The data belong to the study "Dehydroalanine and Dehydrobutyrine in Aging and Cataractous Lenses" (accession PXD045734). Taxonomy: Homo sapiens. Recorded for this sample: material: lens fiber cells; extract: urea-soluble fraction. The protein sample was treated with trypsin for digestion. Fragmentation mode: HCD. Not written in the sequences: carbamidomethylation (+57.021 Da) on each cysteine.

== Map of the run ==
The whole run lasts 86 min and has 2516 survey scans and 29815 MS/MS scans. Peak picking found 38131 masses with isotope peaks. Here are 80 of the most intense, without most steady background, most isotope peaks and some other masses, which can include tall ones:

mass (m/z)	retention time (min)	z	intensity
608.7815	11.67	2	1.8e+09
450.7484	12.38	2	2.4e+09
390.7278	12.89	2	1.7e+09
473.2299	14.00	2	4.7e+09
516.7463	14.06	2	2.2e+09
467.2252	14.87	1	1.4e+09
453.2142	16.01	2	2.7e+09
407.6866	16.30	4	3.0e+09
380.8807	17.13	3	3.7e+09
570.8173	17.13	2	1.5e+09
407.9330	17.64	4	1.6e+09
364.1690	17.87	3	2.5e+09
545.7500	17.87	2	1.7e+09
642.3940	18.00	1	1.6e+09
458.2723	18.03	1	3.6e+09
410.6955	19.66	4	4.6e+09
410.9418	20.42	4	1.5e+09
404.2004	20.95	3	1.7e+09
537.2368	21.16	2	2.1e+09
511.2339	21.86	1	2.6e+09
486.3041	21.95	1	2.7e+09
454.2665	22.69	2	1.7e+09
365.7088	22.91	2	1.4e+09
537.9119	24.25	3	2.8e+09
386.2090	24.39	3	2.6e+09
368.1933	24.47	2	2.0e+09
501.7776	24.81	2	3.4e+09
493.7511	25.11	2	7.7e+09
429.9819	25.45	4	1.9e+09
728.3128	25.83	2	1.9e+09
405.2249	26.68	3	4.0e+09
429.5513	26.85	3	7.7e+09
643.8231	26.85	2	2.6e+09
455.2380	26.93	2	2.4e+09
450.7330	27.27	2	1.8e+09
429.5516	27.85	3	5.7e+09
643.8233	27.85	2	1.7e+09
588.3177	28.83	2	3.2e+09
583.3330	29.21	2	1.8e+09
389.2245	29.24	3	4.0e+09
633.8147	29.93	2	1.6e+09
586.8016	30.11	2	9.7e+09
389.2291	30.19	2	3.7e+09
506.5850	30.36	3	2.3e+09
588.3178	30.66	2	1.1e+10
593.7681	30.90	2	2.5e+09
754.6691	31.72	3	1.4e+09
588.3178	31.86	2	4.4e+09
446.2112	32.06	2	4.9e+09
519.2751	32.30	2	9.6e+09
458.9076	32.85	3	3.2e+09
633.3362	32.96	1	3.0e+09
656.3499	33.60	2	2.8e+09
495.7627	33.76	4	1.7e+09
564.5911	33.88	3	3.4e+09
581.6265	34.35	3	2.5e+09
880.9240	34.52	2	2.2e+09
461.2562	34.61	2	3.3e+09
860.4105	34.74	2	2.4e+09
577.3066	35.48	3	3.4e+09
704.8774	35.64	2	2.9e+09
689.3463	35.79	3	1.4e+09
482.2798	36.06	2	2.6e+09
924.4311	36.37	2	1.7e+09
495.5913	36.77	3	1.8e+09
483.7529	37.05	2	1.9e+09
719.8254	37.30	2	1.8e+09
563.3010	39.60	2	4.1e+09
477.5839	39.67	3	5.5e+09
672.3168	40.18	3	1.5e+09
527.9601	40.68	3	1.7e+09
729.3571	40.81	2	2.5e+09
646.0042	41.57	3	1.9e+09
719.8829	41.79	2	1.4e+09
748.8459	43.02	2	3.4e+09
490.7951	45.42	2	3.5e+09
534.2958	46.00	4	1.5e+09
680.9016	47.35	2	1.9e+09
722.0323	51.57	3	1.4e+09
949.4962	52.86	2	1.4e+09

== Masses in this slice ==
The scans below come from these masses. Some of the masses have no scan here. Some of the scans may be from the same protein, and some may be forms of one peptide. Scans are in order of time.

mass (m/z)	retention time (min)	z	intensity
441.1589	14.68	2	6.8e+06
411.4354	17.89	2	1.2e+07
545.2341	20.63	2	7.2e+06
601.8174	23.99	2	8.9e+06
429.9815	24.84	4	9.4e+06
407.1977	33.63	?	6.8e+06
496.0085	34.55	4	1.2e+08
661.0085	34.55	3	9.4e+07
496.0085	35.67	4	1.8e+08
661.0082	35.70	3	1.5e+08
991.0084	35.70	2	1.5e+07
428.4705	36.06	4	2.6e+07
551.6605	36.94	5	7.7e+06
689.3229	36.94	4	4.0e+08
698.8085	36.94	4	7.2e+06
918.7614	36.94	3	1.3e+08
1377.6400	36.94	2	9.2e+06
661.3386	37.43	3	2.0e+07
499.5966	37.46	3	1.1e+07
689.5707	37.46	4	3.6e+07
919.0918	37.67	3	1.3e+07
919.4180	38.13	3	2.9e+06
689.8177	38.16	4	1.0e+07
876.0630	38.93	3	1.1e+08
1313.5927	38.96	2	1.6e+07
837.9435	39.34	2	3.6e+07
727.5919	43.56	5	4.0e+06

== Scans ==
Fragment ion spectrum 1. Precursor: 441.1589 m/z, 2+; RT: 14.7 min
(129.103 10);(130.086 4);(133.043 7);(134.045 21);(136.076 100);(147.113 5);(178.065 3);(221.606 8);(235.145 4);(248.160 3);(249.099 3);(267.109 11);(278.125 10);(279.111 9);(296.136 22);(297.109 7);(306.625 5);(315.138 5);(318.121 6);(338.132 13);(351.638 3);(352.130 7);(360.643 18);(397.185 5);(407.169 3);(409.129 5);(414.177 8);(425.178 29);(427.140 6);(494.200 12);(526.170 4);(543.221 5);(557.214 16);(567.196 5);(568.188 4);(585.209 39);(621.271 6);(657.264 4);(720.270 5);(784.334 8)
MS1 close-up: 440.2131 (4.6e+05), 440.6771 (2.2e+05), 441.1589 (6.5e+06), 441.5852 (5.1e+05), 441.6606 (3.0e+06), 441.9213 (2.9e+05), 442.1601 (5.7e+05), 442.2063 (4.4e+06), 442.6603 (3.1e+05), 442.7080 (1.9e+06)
Likeliest peptide: SAHECYD (0.90)
From: Filensin (BFSP1, Q12934)
Assigned peaks: 134.05 -> y1; 297.11 -> y2; 296.14 -> b3; 425.18 -> b4; 585.21 -> b5; 278.13 -> b3-H2O; 407.17 -> b4-H2O; 567.20 -> b5-H2O; 397.19 -> a4; 557.21 -> a5; 249.10 -> HE-H2O internal; 267.11 -> HE internal; 409.13 -> HEC-H2O internal; 427.14 -> HEC internal; 133.04 -> imm C(cam); 136.08 -> imm Y

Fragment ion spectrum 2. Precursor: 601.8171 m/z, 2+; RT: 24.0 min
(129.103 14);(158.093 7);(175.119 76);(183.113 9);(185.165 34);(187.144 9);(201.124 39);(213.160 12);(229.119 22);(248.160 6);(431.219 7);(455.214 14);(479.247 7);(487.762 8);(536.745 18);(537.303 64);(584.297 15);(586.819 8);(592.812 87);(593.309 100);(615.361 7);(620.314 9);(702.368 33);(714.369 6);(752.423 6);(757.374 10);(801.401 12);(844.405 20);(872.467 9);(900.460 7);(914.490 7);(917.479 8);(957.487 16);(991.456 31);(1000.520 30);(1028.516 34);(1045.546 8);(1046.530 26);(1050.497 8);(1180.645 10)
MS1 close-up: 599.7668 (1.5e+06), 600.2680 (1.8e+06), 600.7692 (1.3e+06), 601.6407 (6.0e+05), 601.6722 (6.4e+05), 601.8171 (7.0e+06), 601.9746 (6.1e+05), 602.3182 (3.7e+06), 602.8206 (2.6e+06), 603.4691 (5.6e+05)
Likeliest peptide: no peptide assigned

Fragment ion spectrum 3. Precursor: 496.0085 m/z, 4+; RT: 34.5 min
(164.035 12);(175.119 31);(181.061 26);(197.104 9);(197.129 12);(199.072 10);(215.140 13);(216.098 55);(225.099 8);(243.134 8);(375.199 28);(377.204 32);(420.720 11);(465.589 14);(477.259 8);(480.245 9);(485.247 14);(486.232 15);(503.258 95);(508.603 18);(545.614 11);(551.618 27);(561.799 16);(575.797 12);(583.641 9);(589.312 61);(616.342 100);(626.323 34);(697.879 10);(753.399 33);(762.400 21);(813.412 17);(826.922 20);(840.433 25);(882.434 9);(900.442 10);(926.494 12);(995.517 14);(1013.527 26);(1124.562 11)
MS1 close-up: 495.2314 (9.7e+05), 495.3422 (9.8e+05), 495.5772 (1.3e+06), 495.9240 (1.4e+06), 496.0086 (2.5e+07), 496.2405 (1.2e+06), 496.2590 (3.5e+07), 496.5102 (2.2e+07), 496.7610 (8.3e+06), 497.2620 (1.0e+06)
Likeliest peptide: SQLEEGREVLSHLQAQ[+0.9840]R (0.95)
From: Filensin (BFSP1, Q12934)
Assigned peaks: 175.12 -> y1; 375.20 -> y3; 503.26 -> y4; 616.34 -> y5; 753.40 -> y6; 377.20 -> y6^2+; 840.43 -> y7; 420.72 -> y7^2+; 477.26 -> y8^2+; 697.88 -> y12^2+; 465.59 -> y12^3+; 762.40 -> y13^2+; 508.60 -> y13^3+; 826.92 -> y14^2+; 551.62 -> y14^3+; 589.31 -> y15^3+; 216.10 -> b2; 485.25 -> y4-H2O; 486.23 -> y4-NH3; 199.07 -> b2-NH3; 1124.56 -> b10-NH3; 197.10 -> SH-CO internal; 215.14 -> LE-CO internal; 225.10 -> SH internal; 243.13 -> LE internal

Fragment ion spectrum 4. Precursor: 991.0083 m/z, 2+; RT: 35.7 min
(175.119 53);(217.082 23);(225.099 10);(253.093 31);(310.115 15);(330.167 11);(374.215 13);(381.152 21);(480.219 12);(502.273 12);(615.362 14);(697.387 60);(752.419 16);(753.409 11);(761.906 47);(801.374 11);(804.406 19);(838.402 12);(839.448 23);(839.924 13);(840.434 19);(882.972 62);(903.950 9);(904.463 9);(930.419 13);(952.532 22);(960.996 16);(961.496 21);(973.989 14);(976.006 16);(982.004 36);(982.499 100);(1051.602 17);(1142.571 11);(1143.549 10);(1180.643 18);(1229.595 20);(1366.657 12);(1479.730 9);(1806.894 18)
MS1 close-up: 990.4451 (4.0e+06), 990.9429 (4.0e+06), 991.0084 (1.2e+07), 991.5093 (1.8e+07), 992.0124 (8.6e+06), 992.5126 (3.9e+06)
Likeliest peptide: SQ[+0.9840]LEEGREVLSHLQAQR (0.98)
From: Filensin (BFSP1, Q12934)
Assigned peaks: 175.12 -> y1; 374.22 -> y3; 502.27 -> y4; 615.36 -> y5; 752.42 -> y6; 839.45 -> y7; 952.53 -> y8; 1051.60 -> y9; 1180.64 -> y10; 697.39 -> y12^2+; 761.91 -> y13^2+; 882.97 -> y15^2+; 217.08 -> b2; 330.17 -> b3; 801.37 -> b7; 930.42 -> b8; 1142.57 -> b10; 1229.60 -> b11; 1366.66 -> b12; 804.41 -> b14^2+; 839.92 -> b15^2+; 1806.89 -> b16; 903.95 -> b16^2+; 982.00 -> p-H2O^2+; 982.50 -> p-NH3^2+; 225.10 -> SH internal

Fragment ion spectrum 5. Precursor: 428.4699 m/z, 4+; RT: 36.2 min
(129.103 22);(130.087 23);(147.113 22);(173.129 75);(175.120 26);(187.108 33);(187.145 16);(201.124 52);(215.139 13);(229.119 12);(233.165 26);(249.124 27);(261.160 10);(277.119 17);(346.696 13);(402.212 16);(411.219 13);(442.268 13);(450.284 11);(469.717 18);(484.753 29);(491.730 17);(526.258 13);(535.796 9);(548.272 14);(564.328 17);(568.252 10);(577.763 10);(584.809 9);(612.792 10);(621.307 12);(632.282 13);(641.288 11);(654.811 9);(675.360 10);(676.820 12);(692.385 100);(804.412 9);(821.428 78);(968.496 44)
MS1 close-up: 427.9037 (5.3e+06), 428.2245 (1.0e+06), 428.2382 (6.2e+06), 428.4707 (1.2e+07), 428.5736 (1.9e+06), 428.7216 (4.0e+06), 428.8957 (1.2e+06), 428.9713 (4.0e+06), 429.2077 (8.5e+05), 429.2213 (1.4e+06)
Likeliest peptide: VELQAQTTTLEQAIK plus a calcium ion in place of two protons (+37.947 Da), site not determined (0.40); alternatively something else (0.60)
From: Filensin (BFSP1, Q12934), if the peptide is right
Assigned peaks: 147.11 -> y1; 621.31 -> y11^2+; 229.12 -> b2; 129.10 -> y1-H2O; 130.09 -> y1-NH3; 442.27 -> y4-NH3; 612.79 -> y11-NH3^2+; 676.82 -> y12-NH3^2+; 201.12 -> a2

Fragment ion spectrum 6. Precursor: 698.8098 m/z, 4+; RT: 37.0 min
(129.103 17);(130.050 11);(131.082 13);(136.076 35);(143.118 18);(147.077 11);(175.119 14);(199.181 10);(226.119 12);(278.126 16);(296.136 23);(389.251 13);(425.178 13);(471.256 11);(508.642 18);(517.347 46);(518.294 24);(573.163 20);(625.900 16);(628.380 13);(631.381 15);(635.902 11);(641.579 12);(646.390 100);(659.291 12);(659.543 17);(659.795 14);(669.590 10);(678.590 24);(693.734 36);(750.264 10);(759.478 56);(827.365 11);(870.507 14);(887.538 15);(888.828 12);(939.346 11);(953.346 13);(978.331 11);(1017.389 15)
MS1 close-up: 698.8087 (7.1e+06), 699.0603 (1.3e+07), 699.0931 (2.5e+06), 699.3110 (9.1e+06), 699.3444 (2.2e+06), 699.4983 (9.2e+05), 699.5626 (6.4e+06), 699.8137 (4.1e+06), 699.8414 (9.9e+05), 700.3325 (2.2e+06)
Likeliest peptide: SAHECYDDEIQLYNEQIETLRK with a calcium ion in place of two protons (+37.947 Da); the site is not settled (0.90)
From: Filensin (BFSP1, Q12934)
Assigned peaks: 517.35 -> y4; 646.39 -> y5; 759.48 -> y6; 887.54 -> y7; 659.29 -> y20^4+; 296.14 -> b3; 425.18 -> b4; 508.64 -> b8^2+; 573.16 -> b9^2+; 693.73 -> b11^2+; 750.26 -> b12^2+; 888.83 -> b14^2+; 953.35 -> b15^2+; 1017.39 -> b16^2+; 129.10 -> y1-H2O; 628.38 -> y5-H2O; 870.51 -> y7-NH3; 278.13 -> b3-H2O; 131.08 -> a2; 136.08 -> imm Y; 659.54 -> y20^4+ M+1; 659.80 -> y20^4+ M+2

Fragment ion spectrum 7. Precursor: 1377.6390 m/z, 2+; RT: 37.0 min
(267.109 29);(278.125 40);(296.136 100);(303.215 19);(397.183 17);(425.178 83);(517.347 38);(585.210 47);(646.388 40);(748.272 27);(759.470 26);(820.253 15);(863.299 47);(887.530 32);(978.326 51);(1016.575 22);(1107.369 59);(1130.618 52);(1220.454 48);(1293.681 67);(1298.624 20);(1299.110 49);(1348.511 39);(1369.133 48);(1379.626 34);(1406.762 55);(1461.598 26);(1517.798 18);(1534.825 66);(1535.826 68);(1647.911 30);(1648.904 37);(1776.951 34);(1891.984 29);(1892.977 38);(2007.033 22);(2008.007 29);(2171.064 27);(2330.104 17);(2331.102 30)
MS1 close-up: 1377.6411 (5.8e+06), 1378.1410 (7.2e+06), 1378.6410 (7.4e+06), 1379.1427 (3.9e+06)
Against scan 6, the neutral mass is about 37.95 Da lighter. Shared peaks include that scan's b3, b4, y4, y5, y6 and y7.
Likeliest peptide: SAHECYDDEIQLYNEQIETLRK (0.99)
From: Filensin (BFSP1, Q12934)
Assigned peaks: 303.22 -> y2; 517.35 -> y4; 646.39 -> y5; 759.47 -> y6; 887.53 -> y7; 1016.58 -> y8; 1130.62 -> y9; 1293.68 -> y10; 1406.76 -> y11; 1534.83 -> y12; 1647.91 -> y13; 1776.95 -> y14; 1891.98 -> y15; 2330.10 -> y18; 296.14 -> b3; 425.18 -> b4; 585.21 -> b5; 748.27 -> b6; 863.30 -> b7; 978.33 -> b8; 1107.37 -> b9; 1220.45 -> b10; 1348.51 -> b11; 1461.60 -> b12; 1517.80 -> y12-NH3; 278.13 -> b3-H2O; 397.18 -> a4; 1369.13 -> p-NH3^2+; 267.11 -> HE internal; 1535.83 -> y12 M+1; 1648.90 -> y13 M+1; 1892.98 -> y15 M+1; 2331.10 -> y18 M+1

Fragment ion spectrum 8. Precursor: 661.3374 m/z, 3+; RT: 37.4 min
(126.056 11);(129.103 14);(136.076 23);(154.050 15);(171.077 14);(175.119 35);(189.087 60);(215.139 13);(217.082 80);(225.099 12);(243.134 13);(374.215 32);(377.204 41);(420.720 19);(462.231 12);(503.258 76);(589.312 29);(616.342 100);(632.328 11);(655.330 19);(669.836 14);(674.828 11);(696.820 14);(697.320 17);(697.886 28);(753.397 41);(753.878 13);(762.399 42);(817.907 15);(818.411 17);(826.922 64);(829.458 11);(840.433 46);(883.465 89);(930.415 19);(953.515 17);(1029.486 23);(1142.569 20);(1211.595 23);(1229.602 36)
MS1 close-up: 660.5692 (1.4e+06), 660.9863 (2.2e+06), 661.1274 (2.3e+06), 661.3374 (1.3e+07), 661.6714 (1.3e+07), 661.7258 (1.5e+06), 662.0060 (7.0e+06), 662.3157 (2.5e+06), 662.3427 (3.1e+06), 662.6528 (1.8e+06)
Relative to scan 3, this peptide measures about 0.99 Da heavier. The peaks in common include scan 3's y6, y6^2+, y7, y7^2+, y12^2+, y13^2+, y14^2+ and y15^3+. Shifted by that mass: scan 3's b2 to 217.08.
Likeliest peptide: SQ[+0.9840]LEEGREVLSHLQ[+0.9840]AQR (0.90); alternatively SQ[+0.9840]LEEGREVLSHLQAQ[+0.9840]R (0.05)
Localization is not certain.
From: Filensin (BFSP1, Q12934)
Assigned peaks (top candidate): 175.12 -> y1; 374.22 -> y3; 503.26 -> y4; 616.34 -> y5; 753.40 -> y6; 377.20 -> y6^2+; 840.43 -> y7; 420.72 -> y7^2+; 953.52 -> y8; 697.89 -> y12^2+; 762.40 -> y13^2+; 826.92 -> y14^2+; 883.47 -> y15^2+; 589.31 -> y15^3+; 632.33 -> y16^3+; 217.08 -> b2; 930.42 -> b8; 1029.49 -> b9; 1142.57 -> b10; 1229.60 -> b11; 818.41 -> y14-NH3^2+; 1211.60 -> b11-H2O; 674.83 -> b12-H2O^2+; 189.09 -> a2; 655.33 -> p-H2O^3+; 215.14 -> Q[+0.9840]L-CO internal; 225.10 -> SH internal; 243.13 -> Q[+0.9840]L internal

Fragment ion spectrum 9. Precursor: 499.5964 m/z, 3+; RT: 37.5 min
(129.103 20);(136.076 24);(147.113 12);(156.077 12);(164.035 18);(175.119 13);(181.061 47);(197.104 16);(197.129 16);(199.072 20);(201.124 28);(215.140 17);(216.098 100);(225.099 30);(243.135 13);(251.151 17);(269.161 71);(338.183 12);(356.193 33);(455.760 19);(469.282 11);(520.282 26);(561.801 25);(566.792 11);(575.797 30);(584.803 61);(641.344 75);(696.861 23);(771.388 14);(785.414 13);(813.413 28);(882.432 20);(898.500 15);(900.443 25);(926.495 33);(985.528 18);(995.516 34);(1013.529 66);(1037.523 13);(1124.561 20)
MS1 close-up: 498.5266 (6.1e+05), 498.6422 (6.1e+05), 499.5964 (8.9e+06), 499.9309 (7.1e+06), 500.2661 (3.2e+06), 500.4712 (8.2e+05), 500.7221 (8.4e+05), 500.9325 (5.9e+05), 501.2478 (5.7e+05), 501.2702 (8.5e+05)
Compared with scan 3, this peptide measures about 484.24 Da lighter. Shared peaks include that scan's b2. Moved by the same mass, divided by the ion's charge: scan 3's y6 to 269.16 (y2 here), y7 to 356.19 (y3 here), y12^2+ to 455.76 (y8^2+ here), y13^2+ to 520.28 (y9^2+ here), y14^2+ to 584.80 (y10^2+ here).
Likeliest peptide: SQLEEGREVLSHL (0.99)
From: Filensin (BFSP1, Q12934)
Assigned peaks: 269.16 -> y2; 356.19 -> y3; 469.28 -> y4; 455.76 -> y8^2+; 520.28 -> y9^2+; 584.80 -> y10^2+; 641.34 -> y11^2+; 216.10 -> b2; 251.15 -> y2-H2O; 338.18 -> y3-H2O; 575.80 -> y10-H2O^2+; 696.86 -> y12-NH3^2+; 199.07 -> b2-NH3; 1124.56 -> b10-NH3; 197.10 -> SH-CO internal; 201.12 -> LS internal; 215.14 -> LE-CO internal; 225.10 -> SH internal; 243.14 -> LE internal

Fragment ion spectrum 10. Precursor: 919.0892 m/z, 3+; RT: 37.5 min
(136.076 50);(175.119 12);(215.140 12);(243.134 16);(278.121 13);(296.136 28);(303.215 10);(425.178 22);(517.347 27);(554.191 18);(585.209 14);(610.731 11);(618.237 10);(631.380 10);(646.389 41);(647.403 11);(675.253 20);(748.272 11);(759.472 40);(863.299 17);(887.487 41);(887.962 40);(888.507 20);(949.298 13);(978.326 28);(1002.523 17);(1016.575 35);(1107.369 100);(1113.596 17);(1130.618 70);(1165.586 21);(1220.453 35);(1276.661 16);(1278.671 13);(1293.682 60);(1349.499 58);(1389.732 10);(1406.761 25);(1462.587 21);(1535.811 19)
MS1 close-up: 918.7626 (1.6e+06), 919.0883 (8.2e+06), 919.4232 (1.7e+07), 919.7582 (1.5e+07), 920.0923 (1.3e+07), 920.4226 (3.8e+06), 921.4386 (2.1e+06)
Compared with scan 7, this peptide measures about 0.98 Da heavier. The peaks in common include scan 7's y2, y4, y5, y6, y8, y9, y10 and y11. Shifted by that mass: scan 7's b11 to 1349.50, b12 to 1462.59, y12 to 1535.81.
Likeliest peptide: SAHECYDDEIQ[+0.9840]LYNEQIETLRK (0.99)
From: Filensin (BFSP1, Q12934)
Assigned peaks: 303.22 -> y2; 517.35 -> y4; 646.39 -> y5; 759.47 -> y6; 1016.58 -> y8; 1130.62 -> y9; 1293.68 -> y10; 1406.76 -> y11; 1535.81 -> y12; 296.14 -> b3; 425.18 -> b4; 585.21 -> b5; 748.27 -> b6; 863.30 -> b7; 978.33 -> b8; 1107.37 -> b9; 554.19 -> b9^2+; 1220.45 -> b10; 610.73 -> b10^2+; 1349.50 -> b11; 675.25 -> b11^2+; 1462.59 -> b12; 1113.60 -> y9-NH3; 1276.66 -> y10-NH3; 1389.73 -> y11-NH3; 215.14 -> TL internal; 243.13 -> EI internal; 136.08 -> imm Y

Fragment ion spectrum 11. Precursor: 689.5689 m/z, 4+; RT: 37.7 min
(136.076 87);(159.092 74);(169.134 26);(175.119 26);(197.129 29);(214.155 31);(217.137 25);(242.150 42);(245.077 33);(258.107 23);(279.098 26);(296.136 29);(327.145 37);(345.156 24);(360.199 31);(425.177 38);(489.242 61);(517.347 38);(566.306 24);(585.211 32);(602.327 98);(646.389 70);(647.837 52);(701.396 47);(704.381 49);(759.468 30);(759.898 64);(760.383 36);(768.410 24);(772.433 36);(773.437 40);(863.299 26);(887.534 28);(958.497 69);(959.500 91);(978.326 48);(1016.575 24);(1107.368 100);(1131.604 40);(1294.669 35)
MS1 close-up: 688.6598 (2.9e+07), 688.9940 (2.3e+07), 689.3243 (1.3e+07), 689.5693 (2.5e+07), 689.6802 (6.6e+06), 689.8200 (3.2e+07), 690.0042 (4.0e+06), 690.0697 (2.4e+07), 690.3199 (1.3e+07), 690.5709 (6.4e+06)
Same neutral mass as scan 10, in a different charge state and at about the same time. A modification may sit on another residue here, which would move the fragments between the two sites. Shared peaks include scan 10's b5, b7, b8, b9, y4, y5, y6 and y8.
Likeliest peptide: SAHECYDDEIQLYN[+0.9840]EQIETLRK (0.99)
From: Filensin (BFSP1, Q12934)
Assigned peaks: 517.35 -> y4; 646.39 -> y5; 759.47 -> y6; 887.53 -> y7; 1016.58 -> y8; 1131.60 -> y9; 566.31 -> y9^2+; 1294.67 -> y10; 647.84 -> y10^2+; 704.38 -> y11^2+; 768.41 -> y12^2+; 296.14 -> b3; 425.18 -> b4; 585.21 -> b5; 863.30 -> b7; 978.33 -> b8; 1107.37 -> b9; 759.90 -> y12-NH3^2+; 214.16 -> IQ-CO internal; 242.15 -> IQ internal; 245.08 -> DE internal; 258.11 -> EQ internal; 279.10 -> YD internal; 136.08 -> imm Y

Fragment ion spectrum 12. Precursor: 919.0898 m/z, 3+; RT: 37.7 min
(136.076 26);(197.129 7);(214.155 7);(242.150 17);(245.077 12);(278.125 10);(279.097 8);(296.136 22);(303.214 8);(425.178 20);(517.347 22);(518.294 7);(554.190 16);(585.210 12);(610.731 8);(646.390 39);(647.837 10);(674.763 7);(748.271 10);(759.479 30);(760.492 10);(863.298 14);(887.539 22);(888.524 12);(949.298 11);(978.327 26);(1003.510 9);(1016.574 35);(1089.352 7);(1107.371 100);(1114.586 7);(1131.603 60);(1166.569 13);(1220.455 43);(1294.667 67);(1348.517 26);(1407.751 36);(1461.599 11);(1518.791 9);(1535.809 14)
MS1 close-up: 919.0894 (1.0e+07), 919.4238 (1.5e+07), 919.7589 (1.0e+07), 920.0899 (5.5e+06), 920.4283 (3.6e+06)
Same neutral mass as scan 11, at another charge and at about the same time. The peaks in common include scan 11's y4, y5, y6, y7, y8, y9, y10 and y10^2+.
Likeliest peptide: SAHECYDDEIQLYN[+0.9840]EQIETLRK (0.95)
From: Filensin (BFSP1, Q12934)
Assigned peaks: 303.21 -> y2; 517.35 -> y4; 646.39 -> y5; 759.48 -> y6; 887.54 -> y7; 1016.57 -> y8; 1131.60 -> y9; 1294.67 -> y10; 647.84 -> y10^2+; 1407.75 -> y11; 1535.81 -> y12; 296.14 -> b3; 425.18 -> b4; 585.21 -> b5; 748.27 -> b6; 863.30 -> b7; 978.33 -> b8; 1107.37 -> b9; 554.19 -> b9^2+; 1220.46 -> b10; 610.73 -> b10^2+; 1348.52 -> b11; 674.76 -> b11^2+; 1461.60 -> b12; 1114.59 -> y9-NH3; 1518.79 -> y12-NH3; 278.13 -> b3-H2O; 1089.35 -> b9-H2O; 214.16 -> IQ-CO internal; 242.15 -> IQ internal; 245.08 -> DE internal; 279.10 -> YD internal; 136.08 -> imm Y

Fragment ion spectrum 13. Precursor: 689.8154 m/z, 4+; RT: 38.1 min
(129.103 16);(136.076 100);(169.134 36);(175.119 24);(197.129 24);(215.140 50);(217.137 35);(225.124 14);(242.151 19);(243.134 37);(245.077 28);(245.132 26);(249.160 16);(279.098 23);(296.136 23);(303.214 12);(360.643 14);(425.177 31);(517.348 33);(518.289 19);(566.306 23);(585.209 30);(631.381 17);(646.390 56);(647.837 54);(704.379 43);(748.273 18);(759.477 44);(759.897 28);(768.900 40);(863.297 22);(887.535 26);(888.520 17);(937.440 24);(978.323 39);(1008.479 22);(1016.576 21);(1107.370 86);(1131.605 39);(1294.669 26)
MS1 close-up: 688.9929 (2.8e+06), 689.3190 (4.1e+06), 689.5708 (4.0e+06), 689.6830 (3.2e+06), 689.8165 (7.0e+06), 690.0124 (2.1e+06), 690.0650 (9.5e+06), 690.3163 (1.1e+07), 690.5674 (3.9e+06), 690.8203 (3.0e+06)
Compared with scan 12, the neutral mass is about 0.98 Da heavier. The peaks in common include scan 12's y4, y5, y6, y7, y8, y9, y10 and y10^2+.
Likeliest peptide: SAHECYDDEIQ[+0.9840]LYN[+0.9840]EQIETLRK (0.95)
From: Filensin (BFSP1, Q12934)
Assigned peaks: 303.21 -> y2; 517.35 -> y4; 646.39 -> y5; 759.48 -> y6; 887.54 -> y7; 1016.58 -> y8; 1131.61 -> y9; 566.31 -> y9^2+; 1294.67 -> y10; 647.84 -> y10^2+; 704.38 -> y11^2+; 768.90 -> y12^2+; 296.14 -> b3; 425.18 -> b4; 585.21 -> b5; 748.27 -> b6; 863.30 -> b7; 978.32 -> b8; 1107.37 -> b9; 129.10 -> y1-H2O; 759.90 -> y12-H2O^2+; 197.13 -> TL-H2O internal; 215.14 -> TL internal; 225.12 -> EI-H2O internal; 242.15 -> QI internal; 243.13 -> EI internal; 245.08 -> DE internal; 279.10 -> YD internal; 136.08 -> imm Y

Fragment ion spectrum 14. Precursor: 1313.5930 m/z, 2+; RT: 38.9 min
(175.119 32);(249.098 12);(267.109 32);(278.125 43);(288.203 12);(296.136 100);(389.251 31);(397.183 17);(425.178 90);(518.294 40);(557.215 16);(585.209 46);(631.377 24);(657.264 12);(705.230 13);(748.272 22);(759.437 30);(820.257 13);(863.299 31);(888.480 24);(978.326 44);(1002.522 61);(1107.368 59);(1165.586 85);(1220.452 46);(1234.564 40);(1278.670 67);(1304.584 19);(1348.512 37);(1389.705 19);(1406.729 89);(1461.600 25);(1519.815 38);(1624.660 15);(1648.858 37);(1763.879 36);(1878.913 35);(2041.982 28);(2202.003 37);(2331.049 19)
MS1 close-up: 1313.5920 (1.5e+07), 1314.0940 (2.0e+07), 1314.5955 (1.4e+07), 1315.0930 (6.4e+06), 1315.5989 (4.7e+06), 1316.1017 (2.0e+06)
Relative to scan 7, the neutral mass is about 128.09 Da lighter. Shared peaks include scan 7's b5, b6, b7, b8, b9, b10, b11 and b12. Moved by the same mass: scan 7's y2 to 175.12 (y1 here), y4 to 389.25 (y3 here), y5 to 518.29 (y4 here), y6 to 631.38 (y5 here), y7 to 759.44 (y6 here).
Likeliest peptide: SAHECYDDEIQLYNEQIETLR (0.99)
From: Filensin (BFSP1, Q12934)
Assigned peaks: 175.12 -> y1; 288.20 -> y2; 389.25 -> y3; 518.29 -> y4; 631.38 -> y5; 759.44 -> y6; 888.48 -> y7; 1002.52 -> y8; 1165.59 -> y9; 1278.67 -> y10; 1406.73 -> y11; 1519.82 -> y12; 1648.86 -> y13; 1763.88 -> y14; 1878.91 -> y15; 2041.98 -> y16; 2202.00 -> y17; 2331.05 -> y18; 1234.56 -> y19^2+; 296.14 -> b3; 425.18 -> b4; 585.21 -> b5; 748.27 -> b6; 863.30 -> b7; 978.33 -> b8; 1107.37 -> b9; 1220.45 -> b10; 1348.51 -> b11; 1461.60 -> b12; 1624.66 -> b13; 1389.71 -> y11-NH3; 278.13 -> b3-H2O; 397.18 -> a4; 557.22 -> a5; 1304.58 -> p-H2O^2+; 249.10 -> HE-H2O internal; 267.11 -> HE internal

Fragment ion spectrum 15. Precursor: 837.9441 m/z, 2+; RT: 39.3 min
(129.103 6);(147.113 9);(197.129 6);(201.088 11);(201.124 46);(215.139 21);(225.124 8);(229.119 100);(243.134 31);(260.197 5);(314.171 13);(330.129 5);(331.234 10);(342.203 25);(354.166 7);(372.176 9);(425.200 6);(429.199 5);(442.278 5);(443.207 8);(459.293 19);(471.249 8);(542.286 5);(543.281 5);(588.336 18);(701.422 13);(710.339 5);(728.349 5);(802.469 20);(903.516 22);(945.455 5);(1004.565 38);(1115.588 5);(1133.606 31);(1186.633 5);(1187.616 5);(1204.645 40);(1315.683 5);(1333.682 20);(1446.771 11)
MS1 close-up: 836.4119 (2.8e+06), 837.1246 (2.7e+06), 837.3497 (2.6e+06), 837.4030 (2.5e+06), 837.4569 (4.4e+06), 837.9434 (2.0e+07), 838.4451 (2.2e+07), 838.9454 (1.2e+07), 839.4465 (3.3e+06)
Likeliest peptide: VELQ[+0.9840]AQ[+0.9840]TTTLEQAIK (0.99)
From: Filensin (BFSP1, Q12934)
Assigned peaks: 147.11 -> y1; 260.20 -> y2; 331.23 -> y3; 459.29 -> y4; 588.34 -> y5; 701.42 -> y6; 802.47 -> y7; 903.52 -> y8; 1004.57 -> y9; 1133.61 -> y10; 1204.65 -> y11; 1333.68 -> y12; 1446.77 -> y13; 229.12 -> b2; 342.20 -> b3; 471.25 -> b4; 542.29 -> b5; 129.10 -> y1-H2O; 1115.59 -> y10-H2O; 1186.63 -> y11-H2O; 1187.62 -> y11-NH3; 1315.68 -> y12-H2O; 201.12 -> a2; 197.13 -> TL-H2O internal; 201.09 -> Q[+0.9840]A internal; 215.14 -> TL internal; 225.12 -> EL-H2O internal; 243.13 -> EL internal; 314.17 -> LQ[+0.9840]A internal; 330.13 -> Q[+0.9840]AQ[+0.9840] internal; 354.17 -> ELQ[+0.9840]-H2O internal; 372.18 -> ELQ[+0.9840] internal

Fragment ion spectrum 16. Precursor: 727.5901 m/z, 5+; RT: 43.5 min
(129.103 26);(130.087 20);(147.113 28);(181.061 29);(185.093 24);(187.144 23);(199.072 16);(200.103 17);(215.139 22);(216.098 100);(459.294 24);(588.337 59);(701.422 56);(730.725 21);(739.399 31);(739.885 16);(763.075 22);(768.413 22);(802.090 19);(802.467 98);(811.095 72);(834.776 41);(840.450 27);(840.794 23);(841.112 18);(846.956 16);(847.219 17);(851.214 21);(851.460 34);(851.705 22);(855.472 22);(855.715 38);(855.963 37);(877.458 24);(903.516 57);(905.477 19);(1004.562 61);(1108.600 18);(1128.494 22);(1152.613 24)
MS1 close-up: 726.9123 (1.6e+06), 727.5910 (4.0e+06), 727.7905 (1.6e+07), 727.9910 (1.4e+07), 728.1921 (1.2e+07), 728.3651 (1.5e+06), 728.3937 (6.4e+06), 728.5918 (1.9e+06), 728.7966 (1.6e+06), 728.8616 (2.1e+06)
Against scan 15, the neutral mass is about 1959.04 Da heavier. Shared peaks include that scan's y1, y4, y5, y6, y7, y8 and y9.
Likeliest peptide: SQLEEGREVLSHLQAQRVELQAQTTTLEQAIK (0.90)
From: Filensin (BFSP1, Q12934)
Assigned peaks: 147.11 -> y1; 459.29 -> y4; 588.34 -> y5; 701.42 -> y6; 802.47 -> y7; 903.52 -> y8; 1004.56 -> y9; 216.10 -> b2; 739.89 -> b13^2+; 768.41 -> b20^3+; 811.10 -> b21^3+; 834.78 -> b22^3+; 877.46 -> b23^3+; 129.10 -> y1-H2O; 130.09 -> y1-NH3; 199.07 -> b2-NH3; 187.14 -> TL-CO internal; 200.10 -> QA internal; 215.14 -> TL internal

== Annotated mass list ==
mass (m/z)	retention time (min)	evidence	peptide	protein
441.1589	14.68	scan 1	SAHECYD	BFSP1
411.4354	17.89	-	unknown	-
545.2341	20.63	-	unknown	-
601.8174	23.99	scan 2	unknown	-
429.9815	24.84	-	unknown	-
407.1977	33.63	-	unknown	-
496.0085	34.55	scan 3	SQLEEGREVLSHLQAQ[+0.9840]R	BFSP1
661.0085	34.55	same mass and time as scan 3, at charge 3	SQLEEGREVLSHLQAQ[+0.9840]R	BFSP1
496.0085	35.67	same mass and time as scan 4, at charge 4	SQ[+0.9840]LEEGREVLSHLQAQR	BFSP1
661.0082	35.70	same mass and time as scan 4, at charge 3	SQ[+0.9840]LEEGREVLSHLQAQR	BFSP1
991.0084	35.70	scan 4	SQ[+0.9840]LEEGREVLSHLQAQR	BFSP1
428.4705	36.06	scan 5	VELQAQTTTLEQAIK + a calcium ion in place of two protons (+37.947 Da) (site open) (only a guess)	BFSP1, if the peptide is right
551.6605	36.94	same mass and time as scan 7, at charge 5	SAHECYDDEIQLYNEQIETLRK	BFSP1
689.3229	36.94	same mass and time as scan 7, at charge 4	SAHECYDDEIQLYNEQIETLRK	BFSP1
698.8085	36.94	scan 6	SAHECYDDEIQLYNEQIETLRK with a calcium ion in place of two protons (+37.947 Da); the site is not settled	BFSP1
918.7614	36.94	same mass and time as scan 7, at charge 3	SAHECYDDEIQLYNEQIETLRK	BFSP1
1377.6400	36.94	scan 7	SAHECYDDEIQLYNEQIETLRK	BFSP1
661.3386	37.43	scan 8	SQ[+0.9840]LEEGREVLSHLQ[+0.9840]AQR (site uncertain)	BFSP1
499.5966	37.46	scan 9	SQLEEGREVLSHL	BFSP1
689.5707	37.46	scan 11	SAHECYDDEIQLYN[+0.9840]EQIETLRK	BFSP1
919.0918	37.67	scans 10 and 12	SAHECYDDEIQ[+0.9840]LYNEQIETLRK	BFSP1
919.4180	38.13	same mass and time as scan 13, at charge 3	SAHECYDDEIQ[+0.9840]LYN[+0.9840]EQIETLRK	BFSP1
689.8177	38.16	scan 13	SAHECYDDEIQ[+0.9840]LYN[+0.9840]EQIETLRK	BFSP1
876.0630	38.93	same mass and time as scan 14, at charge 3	SAHECYDDEIQLYNEQIETLR	BFSP1
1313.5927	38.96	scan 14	SAHECYDDEIQLYNEQIETLR	BFSP1
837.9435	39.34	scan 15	VELQ[+0.9840]AQ[+0.9840]TTTLEQAIK	BFSP1
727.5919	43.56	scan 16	SQLEEGREVLSHLQAQRVELQAQTTTLEQAIK	BFSP1

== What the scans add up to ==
- Scans 1, 3, 4, 6, 7, 8, 9, 10, 11, 12, 13, 14, 15 and 16: 7 peptides of Filensin (BFSP1, Q12934). These scans cover residues 223-276 of its 665 residues. Scan 5 may belong here too.